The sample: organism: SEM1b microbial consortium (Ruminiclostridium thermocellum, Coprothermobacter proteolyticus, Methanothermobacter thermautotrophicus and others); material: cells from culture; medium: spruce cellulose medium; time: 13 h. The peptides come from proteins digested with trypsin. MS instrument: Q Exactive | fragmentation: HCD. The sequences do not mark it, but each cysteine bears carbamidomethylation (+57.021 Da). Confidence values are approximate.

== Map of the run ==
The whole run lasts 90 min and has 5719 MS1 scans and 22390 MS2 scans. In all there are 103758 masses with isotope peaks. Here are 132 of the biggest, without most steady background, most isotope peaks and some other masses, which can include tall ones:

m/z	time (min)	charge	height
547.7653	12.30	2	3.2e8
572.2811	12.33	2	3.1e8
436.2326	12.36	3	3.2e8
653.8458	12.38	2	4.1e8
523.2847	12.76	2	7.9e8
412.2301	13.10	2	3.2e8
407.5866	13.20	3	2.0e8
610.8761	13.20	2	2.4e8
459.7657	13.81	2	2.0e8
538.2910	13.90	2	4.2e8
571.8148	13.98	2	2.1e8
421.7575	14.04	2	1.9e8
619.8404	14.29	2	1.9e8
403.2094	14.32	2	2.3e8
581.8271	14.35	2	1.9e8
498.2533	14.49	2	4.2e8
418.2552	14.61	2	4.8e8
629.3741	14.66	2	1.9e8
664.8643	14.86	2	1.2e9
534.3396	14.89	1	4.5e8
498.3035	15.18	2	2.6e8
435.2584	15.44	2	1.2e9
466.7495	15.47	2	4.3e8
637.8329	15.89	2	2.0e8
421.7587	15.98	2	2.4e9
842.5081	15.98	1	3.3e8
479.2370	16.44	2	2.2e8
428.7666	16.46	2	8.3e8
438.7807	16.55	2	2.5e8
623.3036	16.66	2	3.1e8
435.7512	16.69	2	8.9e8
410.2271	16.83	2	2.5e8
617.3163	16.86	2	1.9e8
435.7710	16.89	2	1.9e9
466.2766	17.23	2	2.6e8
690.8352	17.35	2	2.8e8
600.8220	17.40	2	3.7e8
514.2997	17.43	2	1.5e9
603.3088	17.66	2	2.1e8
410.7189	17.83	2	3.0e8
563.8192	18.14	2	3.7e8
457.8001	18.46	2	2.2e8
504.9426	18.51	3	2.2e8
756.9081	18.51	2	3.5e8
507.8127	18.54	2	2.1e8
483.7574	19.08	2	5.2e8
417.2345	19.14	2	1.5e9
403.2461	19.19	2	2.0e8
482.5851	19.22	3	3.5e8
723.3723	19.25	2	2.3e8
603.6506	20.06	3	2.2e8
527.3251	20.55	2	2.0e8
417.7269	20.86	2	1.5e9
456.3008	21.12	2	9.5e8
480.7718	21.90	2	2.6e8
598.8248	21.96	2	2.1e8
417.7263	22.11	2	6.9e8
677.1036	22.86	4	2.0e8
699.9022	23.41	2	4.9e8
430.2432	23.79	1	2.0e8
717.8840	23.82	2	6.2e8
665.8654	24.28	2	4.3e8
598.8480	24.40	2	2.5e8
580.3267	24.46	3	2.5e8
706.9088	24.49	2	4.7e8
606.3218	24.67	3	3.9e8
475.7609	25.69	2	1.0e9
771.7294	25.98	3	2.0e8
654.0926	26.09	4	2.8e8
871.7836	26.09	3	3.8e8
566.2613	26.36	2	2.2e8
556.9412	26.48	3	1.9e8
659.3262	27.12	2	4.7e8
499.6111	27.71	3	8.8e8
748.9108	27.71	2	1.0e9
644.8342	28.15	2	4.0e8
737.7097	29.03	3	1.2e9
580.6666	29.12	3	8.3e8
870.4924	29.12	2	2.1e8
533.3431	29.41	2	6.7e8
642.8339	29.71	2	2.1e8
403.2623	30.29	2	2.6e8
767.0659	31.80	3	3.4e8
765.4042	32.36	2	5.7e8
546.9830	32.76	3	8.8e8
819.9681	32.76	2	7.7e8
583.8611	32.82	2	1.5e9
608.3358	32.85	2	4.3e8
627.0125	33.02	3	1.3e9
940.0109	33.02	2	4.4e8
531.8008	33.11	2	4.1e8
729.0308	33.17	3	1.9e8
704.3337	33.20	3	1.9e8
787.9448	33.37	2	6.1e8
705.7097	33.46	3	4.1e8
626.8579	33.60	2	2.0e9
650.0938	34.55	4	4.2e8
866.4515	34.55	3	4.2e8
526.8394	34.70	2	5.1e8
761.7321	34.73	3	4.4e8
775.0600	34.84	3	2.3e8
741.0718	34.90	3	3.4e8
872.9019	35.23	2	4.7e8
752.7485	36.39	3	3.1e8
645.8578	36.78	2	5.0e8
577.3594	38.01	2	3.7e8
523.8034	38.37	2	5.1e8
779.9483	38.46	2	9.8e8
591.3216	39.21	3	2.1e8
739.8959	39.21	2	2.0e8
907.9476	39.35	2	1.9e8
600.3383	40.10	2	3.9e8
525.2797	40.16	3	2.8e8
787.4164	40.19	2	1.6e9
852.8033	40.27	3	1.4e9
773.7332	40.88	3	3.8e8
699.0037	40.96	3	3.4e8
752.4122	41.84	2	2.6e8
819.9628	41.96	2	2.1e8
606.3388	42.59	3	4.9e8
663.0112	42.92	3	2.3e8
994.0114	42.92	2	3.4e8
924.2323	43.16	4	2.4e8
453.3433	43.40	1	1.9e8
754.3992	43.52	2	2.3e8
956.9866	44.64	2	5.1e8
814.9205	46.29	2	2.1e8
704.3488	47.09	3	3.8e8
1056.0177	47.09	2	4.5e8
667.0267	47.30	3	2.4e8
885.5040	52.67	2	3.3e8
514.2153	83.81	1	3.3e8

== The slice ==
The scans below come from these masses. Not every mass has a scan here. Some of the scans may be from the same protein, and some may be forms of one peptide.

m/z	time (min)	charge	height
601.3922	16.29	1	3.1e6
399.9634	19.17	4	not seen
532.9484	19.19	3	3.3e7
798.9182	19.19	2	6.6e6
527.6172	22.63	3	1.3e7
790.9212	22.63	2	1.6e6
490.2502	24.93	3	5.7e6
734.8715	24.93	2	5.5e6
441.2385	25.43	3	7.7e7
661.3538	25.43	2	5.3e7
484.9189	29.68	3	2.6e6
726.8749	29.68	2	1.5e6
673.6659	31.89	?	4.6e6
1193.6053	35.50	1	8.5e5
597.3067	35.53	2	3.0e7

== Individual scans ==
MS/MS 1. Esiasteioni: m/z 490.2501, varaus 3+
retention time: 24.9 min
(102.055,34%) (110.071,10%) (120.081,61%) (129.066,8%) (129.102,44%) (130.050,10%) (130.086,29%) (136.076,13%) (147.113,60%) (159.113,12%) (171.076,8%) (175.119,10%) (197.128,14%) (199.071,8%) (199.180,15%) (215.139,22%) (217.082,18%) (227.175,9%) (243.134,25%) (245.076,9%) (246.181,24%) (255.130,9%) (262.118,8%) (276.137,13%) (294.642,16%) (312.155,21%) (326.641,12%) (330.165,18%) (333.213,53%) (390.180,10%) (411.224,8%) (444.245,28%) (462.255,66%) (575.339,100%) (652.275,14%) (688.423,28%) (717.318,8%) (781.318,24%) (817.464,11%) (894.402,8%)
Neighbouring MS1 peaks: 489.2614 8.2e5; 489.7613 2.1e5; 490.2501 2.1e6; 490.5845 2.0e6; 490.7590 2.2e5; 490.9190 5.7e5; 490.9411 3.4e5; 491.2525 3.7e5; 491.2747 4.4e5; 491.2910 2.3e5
Assigned peaks:
m/z 147.113: y1
m/z 246.181: y2
m/z 333.213: y3
m/z 462.255: y4
m/z 575.339: y5
m/z 688.423: y6
m/z 817.464: y7
m/z 276.137: b2
m/z 390.180: b3
m/z 652.275: b5
m/z 326.641: b5++
m/z 781.318: b6
m/z 894.402: b7
m/z 129.102: y1-H2O
m/z 130.086: y1-NH3
m/z 444.245: y4-H2O
m/z 717.318: b6-CH4SO
m/z 199.071: int ES-H2O
m/z 199.180: int LL-CO
m/z 215.139: int EL-CO
m/z 217.082: int ES
m/z 227.175: int LL
m/z 243.134: int EL
m/z 245.076: int DE
m/z 262.118: int NF
m/z 312.155: int LES-H2O
m/z 330.165: int LES
m/z 102.055: imm. E
m/z 120.081: imm. F
Hits: {"M(+15.99)KNFDELLESVK": 0.99}

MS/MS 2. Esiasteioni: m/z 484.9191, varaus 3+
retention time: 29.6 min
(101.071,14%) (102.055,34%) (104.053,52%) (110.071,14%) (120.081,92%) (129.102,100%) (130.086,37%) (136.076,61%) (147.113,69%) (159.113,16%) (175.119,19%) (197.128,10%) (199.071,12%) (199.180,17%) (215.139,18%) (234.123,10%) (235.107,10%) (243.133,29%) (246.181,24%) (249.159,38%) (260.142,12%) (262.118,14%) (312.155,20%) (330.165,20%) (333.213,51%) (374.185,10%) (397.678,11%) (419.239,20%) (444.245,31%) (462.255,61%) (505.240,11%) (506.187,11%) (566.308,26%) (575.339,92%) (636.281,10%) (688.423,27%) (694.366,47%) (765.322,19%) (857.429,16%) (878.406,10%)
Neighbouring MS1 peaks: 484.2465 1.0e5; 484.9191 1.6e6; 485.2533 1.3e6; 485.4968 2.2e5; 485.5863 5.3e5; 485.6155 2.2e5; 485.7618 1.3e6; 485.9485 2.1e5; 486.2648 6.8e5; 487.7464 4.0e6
Against scan 1, this peptide measures about 15.99 Da lighter. Shared peaks include scan 1's y1, y2, y3, y4, y5 and y6. Moved by the same mass: scan 1's b2 to 260.142, b3 to 374.185, b5 to 636.281, b6 to 765.322, b7 to 878.406.
Assigned peaks:
m/z 147.113: y1
m/z 246.181: y2
m/z 333.213: y3
m/z 462.255: y4
m/z 575.339: y5
m/z 688.423: y6
m/z 260.142: b2
m/z 374.185: b3
m/z 636.281: b5
m/z 765.322: b6
m/z 878.406: b7
m/z 129.102: y1-H2O
m/z 130.086: y1-NH3
m/z 444.245: y4-H2O
m/z 215.139: int EL-CO
m/z 234.123: int NF-CO
m/z 243.133: int EL
m/z 262.118: int NF
m/z 312.155: int LES-H2O
m/z 330.165: int LES
m/z 505.240: int KNFD
m/z 506.187: int NFDE
m/z 102.055: imm. E
m/z 104.053: imm. M
m/z 120.081: imm. F
Hits: {"MKNFDELLESVK": 0.99}
Looks chimeric with: LYQFPFR, charge 2, m/z 485.76; its peaks: y1 175.119, y3 419.239, y4 566.308, y5 694.366, y6 857.429

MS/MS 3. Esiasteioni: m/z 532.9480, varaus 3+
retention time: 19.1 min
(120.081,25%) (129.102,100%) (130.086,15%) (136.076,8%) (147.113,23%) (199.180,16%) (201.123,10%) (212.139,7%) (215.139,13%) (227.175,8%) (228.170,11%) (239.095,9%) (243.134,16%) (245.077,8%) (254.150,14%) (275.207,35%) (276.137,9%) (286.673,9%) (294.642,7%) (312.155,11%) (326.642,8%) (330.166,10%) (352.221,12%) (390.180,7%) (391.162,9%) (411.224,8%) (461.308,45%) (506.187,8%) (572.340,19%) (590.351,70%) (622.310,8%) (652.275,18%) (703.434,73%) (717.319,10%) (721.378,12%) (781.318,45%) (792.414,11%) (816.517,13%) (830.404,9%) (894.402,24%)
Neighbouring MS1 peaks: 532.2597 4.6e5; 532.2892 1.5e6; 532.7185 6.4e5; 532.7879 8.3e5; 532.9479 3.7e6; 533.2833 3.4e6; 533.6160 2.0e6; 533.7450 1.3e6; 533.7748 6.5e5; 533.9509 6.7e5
Relative to scan 1, the neutral mass is about 128.09 Da heavier. Recurring here: that scan's b2, b3, b5, b5++, b6, b7 and y1. Moved by the same mass: scan 1's y3 to 461.308 (y4 here), y4 to 590.351 (y5 here), y5 to 703.434 (y6 here), y6 to 816.517 (y7 here).
Assigned peaks:
m/z 147.113: y1
m/z 275.207: y2
m/z 461.308: y4
m/z 590.351: y5
m/z 703.434: y6
m/z 352.221: y6++
m/z 816.517: y7
m/z 276.137: b2
m/z 390.180: b3
m/z 652.275: b5
m/z 326.642: b5++
m/z 781.318: b6
m/z 391.162: b6++
m/z 894.402: b7
m/z 129.102: y1-H2O
m/z 130.086: y1-NH3
m/z 572.340: y5-H2O
m/z 286.673: y5-H2O++
m/z 212.139: b2-CH4SO
m/z 717.319: b6-CH4SO
m/z 830.404: b7-CH4SO
m/z 199.180: int LL-CO
m/z 215.139: int EL-CO
m/z 227.175: int LL
m/z 228.170: int VK
m/z 243.134: int EL
m/z 245.077: int DE
m/z 312.155: int LES-H2O
m/z 330.166: int LES
m/z 506.187: int NFDE
m/z 120.081: imm. F
Hits: {"M(+15.99)KNFDELLESVKK": 0.99}

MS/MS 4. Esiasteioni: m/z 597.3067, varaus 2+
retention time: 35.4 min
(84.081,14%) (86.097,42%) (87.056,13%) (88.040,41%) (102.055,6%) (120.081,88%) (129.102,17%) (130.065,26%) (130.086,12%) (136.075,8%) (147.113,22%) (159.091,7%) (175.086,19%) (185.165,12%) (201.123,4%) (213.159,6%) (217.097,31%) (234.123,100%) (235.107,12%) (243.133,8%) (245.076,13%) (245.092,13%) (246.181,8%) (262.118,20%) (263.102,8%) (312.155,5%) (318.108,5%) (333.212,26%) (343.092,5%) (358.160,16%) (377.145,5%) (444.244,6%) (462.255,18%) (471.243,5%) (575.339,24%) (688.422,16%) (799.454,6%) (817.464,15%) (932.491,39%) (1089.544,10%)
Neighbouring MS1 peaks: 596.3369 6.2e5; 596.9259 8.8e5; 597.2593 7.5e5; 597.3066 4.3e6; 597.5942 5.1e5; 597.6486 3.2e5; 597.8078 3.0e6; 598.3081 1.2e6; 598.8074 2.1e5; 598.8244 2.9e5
Compared with scan 2, the neutral mass is about 259.14 Da lighter. The peaks in common include that scan's y1, y2, y3, y4, y5 and y6. Moved by the same mass: that scan's b5 to 377.145 (b3 here).
Assigned peaks:
m/z 147.113: y1
m/z 246.181: y2
m/z 333.212: y3
m/z 462.255: y4
m/z 575.339: y5
m/z 688.422: y6
m/z 817.464: y7
m/z 932.491: y8
m/z 262.118: b2
m/z 377.145: b3
m/z 129.102: y1-H2O
m/z 130.086: y1-NH3
m/z 444.244: y4-H2O
m/z 799.454: y7-H2O
m/z 245.092: b2-NH3
m/z 87.056: a1
m/z 234.123: a2
m/z 235.107: int FD-CO
m/z 243.133: int EL
m/z 245.076: int DE
m/z 263.102: int FD
m/z 358.160: int DEL
m/z 471.243: int DELL
m/z 84.081: imm. K-NH3
m/z 86.097: imm. L/I
m/z 88.040: imm. D
m/z 102.055: imm. E
m/z 120.081: imm. F
Hits: {"NFDELLESVK": 0.99}

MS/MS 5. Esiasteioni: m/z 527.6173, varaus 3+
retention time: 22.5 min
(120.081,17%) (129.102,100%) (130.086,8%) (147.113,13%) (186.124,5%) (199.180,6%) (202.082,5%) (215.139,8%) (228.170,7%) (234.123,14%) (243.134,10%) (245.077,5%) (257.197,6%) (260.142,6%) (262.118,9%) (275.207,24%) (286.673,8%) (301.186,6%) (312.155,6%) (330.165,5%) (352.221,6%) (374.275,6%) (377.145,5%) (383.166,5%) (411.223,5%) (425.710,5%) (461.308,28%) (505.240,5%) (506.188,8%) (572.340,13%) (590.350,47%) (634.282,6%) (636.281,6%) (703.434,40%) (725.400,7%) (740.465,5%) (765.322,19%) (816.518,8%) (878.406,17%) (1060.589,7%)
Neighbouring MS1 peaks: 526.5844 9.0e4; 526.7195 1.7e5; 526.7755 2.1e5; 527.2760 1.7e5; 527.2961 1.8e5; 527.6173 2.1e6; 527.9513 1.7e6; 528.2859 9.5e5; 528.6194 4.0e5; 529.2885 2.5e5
Relative to scan 3, the neutral mass is about 15.99 Da lighter. Recurring here: scan 3's y1, y2, y4, y5, y6, y6++ and y7. Shifted by that mass, divided by the ion's charge: scan 3's b2 to 260.142, b5 to 636.281, b6 to 765.322, b6++ to 383.166, b7 to 878.406.
Assigned peaks:
m/z 147.113: y1
m/z 275.207: y2
m/z 374.275: y3
m/z 461.308: y4
m/z 590.350: y5
m/z 703.434: y6
m/z 352.221: y6++
m/z 816.518: y7
m/z 1060.589: y9
m/z 725.400: y12++
m/z 260.142: b2
m/z 636.281: b5
m/z 765.322: b6
m/z 383.166: b6++
m/z 878.406: b7
m/z 129.102: y1-H2O
m/z 130.086: y1-NH3
m/z 257.197: y2-H2O
m/z 572.340: y5-H2O
m/z 286.673: y5-H2O++
m/z 215.139: int EL-CO
m/z 228.170: int VK
m/z 234.123: int NF-CO
m/z 243.134: int EL
m/z 245.077: int DE
m/z 262.118: int NF
m/z 312.155: int LES-H2O
m/z 330.165: int LES
m/z 377.145: int NFD
m/z 505.240: int KNFD
m/z 506.188: int NFDE
m/z 120.081: imm. F
Hits: {"MKNFDELLESVKK": 0.99}

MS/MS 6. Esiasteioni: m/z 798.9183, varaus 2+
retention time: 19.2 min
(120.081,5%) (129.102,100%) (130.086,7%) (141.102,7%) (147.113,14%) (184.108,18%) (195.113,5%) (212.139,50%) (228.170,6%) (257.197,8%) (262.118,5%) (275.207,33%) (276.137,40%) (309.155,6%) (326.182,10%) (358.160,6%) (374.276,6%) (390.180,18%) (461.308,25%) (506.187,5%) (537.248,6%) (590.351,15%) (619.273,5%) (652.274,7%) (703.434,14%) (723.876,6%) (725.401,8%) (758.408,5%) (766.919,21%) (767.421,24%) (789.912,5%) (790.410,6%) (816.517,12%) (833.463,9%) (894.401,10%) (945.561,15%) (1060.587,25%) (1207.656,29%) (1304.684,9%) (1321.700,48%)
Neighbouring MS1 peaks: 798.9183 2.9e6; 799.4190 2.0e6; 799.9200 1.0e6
Same neutral mass as scan 3, at another charge and at about the same time. Shared peaks include scan 3's b5, b7, y1, y2, y4, y5, y6 and y7.
Assigned peaks:
m/z 147.113: y1
m/z 275.207: y2
m/z 374.276: y3
m/z 461.308: y4
m/z 590.351: y5
m/z 703.434: y6
m/z 816.517: y7
m/z 945.561: y8
m/z 1060.587: y9
m/z 1207.656: y10
m/z 1321.700: y11
m/z 725.401: y12++
m/z 276.137: b2
m/z 390.180: b3
m/z 537.248: b4
m/z 652.274: b5
m/z 894.401: b7
m/z 129.102: y1-H2O
m/z 130.086: y1-NH3
m/z 257.197: y2-H2O
m/z 212.139: b2-CH4SO
m/z 326.182: b3-CH4SO
m/z 766.919: precursor-CH4SO++
m/z 789.912: precursor-H2O++
m/z 790.410: precursor-NH3++
m/z 228.170: int VK
m/z 262.118: int NF
m/z 358.160: int DEL
m/z 506.187: int NFDE
m/z 120.081: imm. F
m/z 767.421: precursor-CH4SO++ M+1
Hits: {"M(+15.99)KNFDELLESVKK": 0.99}

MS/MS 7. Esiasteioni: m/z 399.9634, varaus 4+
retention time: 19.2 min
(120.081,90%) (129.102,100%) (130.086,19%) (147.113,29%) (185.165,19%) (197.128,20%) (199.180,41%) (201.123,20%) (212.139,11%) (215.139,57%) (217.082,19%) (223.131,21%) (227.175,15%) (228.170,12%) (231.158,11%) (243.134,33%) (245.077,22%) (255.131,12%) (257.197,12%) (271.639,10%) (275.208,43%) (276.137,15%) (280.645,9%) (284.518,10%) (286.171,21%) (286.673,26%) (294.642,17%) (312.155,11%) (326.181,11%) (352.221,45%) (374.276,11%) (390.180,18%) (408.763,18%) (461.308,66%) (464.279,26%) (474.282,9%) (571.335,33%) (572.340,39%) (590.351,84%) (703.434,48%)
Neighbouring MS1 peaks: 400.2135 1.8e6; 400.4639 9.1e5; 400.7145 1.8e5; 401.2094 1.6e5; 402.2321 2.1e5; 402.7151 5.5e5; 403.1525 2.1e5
The same neutral mass as scan 3, at another charge and at about the same time. Recurring here: that scan's b2, b3, y1, y2, y4, y5, y6 and y6++.
Assigned peaks:
m/z 147.113: y1
m/z 275.208: y2
m/z 374.276: y3
m/z 461.308: y4
m/z 231.158: y4++
m/z 590.351: y5
m/z 703.434: y6
m/z 352.221: y6++
m/z 408.763: y7++
m/z 276.137: b2
m/z 390.180: b3
m/z 129.102: y1-H2O
m/z 130.086: y1-NH3
m/z 257.197: y2-H2O
m/z 572.340: y5-H2O
m/z 286.673: y5-H2O++
m/z 464.279: y8-H2O++
m/z 212.139: b2-CH4SO
m/z 326.181: b3-CH4SO
m/z 199.180: int LL-CO
m/z 215.139: int EL-CO
m/z 217.082: int ES
m/z 227.175: int LL
m/z 228.170: int VK
m/z 243.134: int EL
m/z 245.077: int DE
m/z 120.081: imm. F
Hits: {"M(+15.99)KNFDELLESVKK": 0.99}

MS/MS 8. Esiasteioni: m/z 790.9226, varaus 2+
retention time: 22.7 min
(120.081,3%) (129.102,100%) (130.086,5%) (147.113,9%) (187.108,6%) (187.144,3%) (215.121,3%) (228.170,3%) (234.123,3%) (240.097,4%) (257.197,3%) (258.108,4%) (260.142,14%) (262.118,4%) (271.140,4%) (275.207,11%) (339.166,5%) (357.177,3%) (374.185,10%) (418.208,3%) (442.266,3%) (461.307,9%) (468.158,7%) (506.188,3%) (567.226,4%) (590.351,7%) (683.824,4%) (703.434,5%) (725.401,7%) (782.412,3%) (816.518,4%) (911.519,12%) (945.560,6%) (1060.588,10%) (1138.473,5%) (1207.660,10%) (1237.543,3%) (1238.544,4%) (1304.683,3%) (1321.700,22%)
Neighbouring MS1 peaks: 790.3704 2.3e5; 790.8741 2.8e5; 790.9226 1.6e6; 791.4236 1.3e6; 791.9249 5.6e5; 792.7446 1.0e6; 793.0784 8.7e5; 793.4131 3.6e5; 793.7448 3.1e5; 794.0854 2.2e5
Same neutral mass as scan 5, in a different charge state and at about the same time. The peaks in common include that scan's y1, y2, y4, y5, y6, y7, y9 and y12++.
Assigned peaks:
m/z 147.113: y1
m/z 275.207: y2
m/z 461.307: y4
m/z 590.351: y5
m/z 703.434: y6
m/z 816.518: y7
m/z 945.560: y8
m/z 1060.588: y9
m/z 1207.660: y10
m/z 1321.700: y11
m/z 725.401: y12++
m/z 260.142: b2
m/z 374.185: b3
m/z 129.102: y1-H2O
m/z 130.086: y1-NH3
m/z 257.197: y2-H2O
m/z 1304.683: y11-NH3
m/z 782.412: precursor-NH3++
m/z 187.108: int SV
m/z 228.170: int VK
m/z 234.123: int NF-CO
m/z 262.118: int NF
m/z 506.188: int NFDE
m/z 120.081: imm. F
Hits: {"MKNFDELLESVKK": 0.99}

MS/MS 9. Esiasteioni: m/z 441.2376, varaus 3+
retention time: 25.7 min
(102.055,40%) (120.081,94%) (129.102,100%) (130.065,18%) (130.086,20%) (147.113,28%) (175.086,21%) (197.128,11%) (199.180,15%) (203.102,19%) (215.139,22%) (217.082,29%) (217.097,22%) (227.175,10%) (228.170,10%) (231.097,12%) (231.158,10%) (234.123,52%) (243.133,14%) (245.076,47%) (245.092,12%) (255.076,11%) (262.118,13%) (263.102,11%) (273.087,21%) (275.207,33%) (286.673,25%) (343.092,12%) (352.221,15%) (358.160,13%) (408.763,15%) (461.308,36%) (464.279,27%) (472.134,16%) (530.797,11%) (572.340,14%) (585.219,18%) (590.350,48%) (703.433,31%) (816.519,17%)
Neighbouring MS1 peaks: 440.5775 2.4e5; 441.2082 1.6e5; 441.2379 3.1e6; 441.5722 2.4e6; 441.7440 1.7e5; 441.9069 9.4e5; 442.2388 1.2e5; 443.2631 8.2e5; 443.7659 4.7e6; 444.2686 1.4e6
Compared with scan 4, this peptide measures about 128.09 Da heavier. The peaks in common include scan 4's b2 and y1. Moved by the same mass: scan 4's y3 to 461.308 (y4 here), y4 to 590.350 (y5 here), y5 to 703.433 (y6 here), y6 to 816.519 (y7 here).
Assigned peaks:
m/z 147.113: y1
m/z 275.207: y2
m/z 461.308: y4
m/z 231.158: y4++
m/z 590.350: y5
m/z 703.433: y6
m/z 352.221: y6++
m/z 816.519: y7
m/z 408.763: y7++
m/z 530.797: y9++
m/z 262.118: b2
m/z 129.102: y1-H2O
m/z 130.086: y1-NH3
m/z 572.340: y5-H2O
m/z 286.673: y5-H2O++
m/z 464.279: y8-H2O++
m/z 245.092: b2-NH3
m/z 234.123: a2
m/z 199.180: int LL-CO
m/z 215.139: int EL-CO
m/z 217.082: int ES
m/z 227.175: int LL
m/z 228.170: int VK
m/z 243.133: int EL
m/z 245.076: int DE
m/z 263.102: int FD
m/z 358.160: int DEL
m/z 102.055: imm. E
m/z 120.081: imm. F
Hits: {"NFDELLESVKK": 0.99}

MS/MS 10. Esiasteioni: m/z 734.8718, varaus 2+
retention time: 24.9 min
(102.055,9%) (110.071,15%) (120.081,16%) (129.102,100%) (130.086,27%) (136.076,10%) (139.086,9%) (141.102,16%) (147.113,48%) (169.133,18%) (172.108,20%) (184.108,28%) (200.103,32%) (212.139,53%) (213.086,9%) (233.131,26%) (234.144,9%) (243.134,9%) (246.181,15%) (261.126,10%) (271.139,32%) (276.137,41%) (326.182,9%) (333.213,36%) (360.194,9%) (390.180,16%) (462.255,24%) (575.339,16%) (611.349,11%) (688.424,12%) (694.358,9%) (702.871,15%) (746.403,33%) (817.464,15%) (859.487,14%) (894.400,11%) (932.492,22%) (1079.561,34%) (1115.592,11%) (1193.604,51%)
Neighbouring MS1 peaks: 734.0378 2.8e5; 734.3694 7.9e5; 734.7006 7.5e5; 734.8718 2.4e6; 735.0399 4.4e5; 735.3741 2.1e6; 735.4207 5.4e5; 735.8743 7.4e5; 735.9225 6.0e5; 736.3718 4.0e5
The same neutral mass as scan 1, in a different charge state and at about the same time. Recurring here: that scan's b7, y1, y2, y3, y4, y5, y6 and y7.
Assigned peaks:
m/z 147.113: y1
m/z 246.181: y2
m/z 333.213: y3
m/z 462.255: y4
m/z 575.339: y5
m/z 688.424: y6
m/z 817.464: y7
m/z 932.492: y8
m/z 1079.561: y9
m/z 1193.604: y10
m/z 276.137: b2
m/z 390.180: b3
m/z 894.400: b7
m/z 129.102: y1-H2O
m/z 130.086: y1-NH3
m/z 212.139: b2-CH4SO
m/z 326.182: b3-CH4SO
m/z 702.871: precursor-CH4SO++
m/z 243.134: int EL
m/z 102.055: imm. E
m/z 120.081: imm. F
Hits: {"M(+15.99)KNFDELLESVK": 0.99}

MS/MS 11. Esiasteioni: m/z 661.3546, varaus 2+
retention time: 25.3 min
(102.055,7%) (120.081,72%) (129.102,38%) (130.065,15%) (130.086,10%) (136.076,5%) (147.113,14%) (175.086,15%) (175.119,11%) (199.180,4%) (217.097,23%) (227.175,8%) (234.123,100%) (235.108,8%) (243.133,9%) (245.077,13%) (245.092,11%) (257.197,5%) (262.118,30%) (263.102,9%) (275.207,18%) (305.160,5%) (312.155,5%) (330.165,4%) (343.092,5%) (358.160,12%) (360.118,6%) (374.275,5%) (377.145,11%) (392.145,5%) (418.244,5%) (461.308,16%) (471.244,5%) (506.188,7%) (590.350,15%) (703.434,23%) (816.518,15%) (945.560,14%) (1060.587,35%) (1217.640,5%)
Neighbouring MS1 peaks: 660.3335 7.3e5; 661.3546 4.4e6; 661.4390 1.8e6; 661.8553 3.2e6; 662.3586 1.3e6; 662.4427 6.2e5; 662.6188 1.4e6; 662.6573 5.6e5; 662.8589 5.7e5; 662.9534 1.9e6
Same neutral mass as scan 9, at another charge and at about the same time. Recurring here: that scan's b2, y1, y2, y4, y5, y6 and y7.
Assigned peaks:
m/z 147.113: y1
m/z 275.207: y2
m/z 374.275: y3
m/z 461.308: y4
m/z 590.350: y5
m/z 703.434: y6
m/z 816.518: y7
m/z 945.560: y8
m/z 1060.587: y9
m/z 262.118: b2
m/z 377.145: b3
m/z 506.188: b4
m/z 129.102: y1-H2O
m/z 130.086: y1-NH3
m/z 257.197: y2-H2O
m/z 245.092: b2-NH3
m/z 360.118: b3-NH3
m/z 234.123: a2
m/z 199.180: int LL-CO
m/z 227.175: int LL
m/z 235.108: int FD-CO
m/z 243.133: int EL
m/z 245.077: int DE
m/z 263.102: int FD
m/z 312.155: int LES-H2O
m/z 330.165: int LES
m/z 358.160: int DEL
m/z 392.145: int FDE
m/z 471.244: int DELL
m/z 102.055: imm. E
m/z 120.081: imm. F
Hits: {"NFDELLESVKK": 0.99}

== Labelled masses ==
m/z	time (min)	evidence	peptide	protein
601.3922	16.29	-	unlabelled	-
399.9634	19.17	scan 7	M(+15.99)KNFDELLESVKK	ptb2
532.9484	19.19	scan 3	M(+15.99)KNFDELLESVKK	ptb2
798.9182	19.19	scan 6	M(+15.99)KNFDELLESVKK	ptb2
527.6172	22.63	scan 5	MKNFDELLESVKK	ptb2
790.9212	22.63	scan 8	MKNFDELLESVKK	ptb2
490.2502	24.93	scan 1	M(+15.99)KNFDELLESVK	ptb2
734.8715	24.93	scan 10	M(+15.99)KNFDELLESVK	ptb2
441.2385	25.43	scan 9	NFDELLESVKK	ptb2
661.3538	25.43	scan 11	NFDELLESVKK	ptb2
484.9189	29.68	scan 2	MKNFDELLESVK	ptb2
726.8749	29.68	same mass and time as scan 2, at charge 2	MKNFDELLESVK	ptb2
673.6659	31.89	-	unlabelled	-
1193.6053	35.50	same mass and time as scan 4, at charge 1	NFDELLESVK	ptb2
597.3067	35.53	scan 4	NFDELLESVK	ptb2

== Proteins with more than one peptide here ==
- Scans 1, 2, 3, 4, 5, 6, 7, 8, 9, 10 and 11: 4 peptides of Phosphate butyryltransferase (ptb2, B5YA15, Coprothermobacter proteolyticus). These scans cover residues 1-13 of its 303 residues.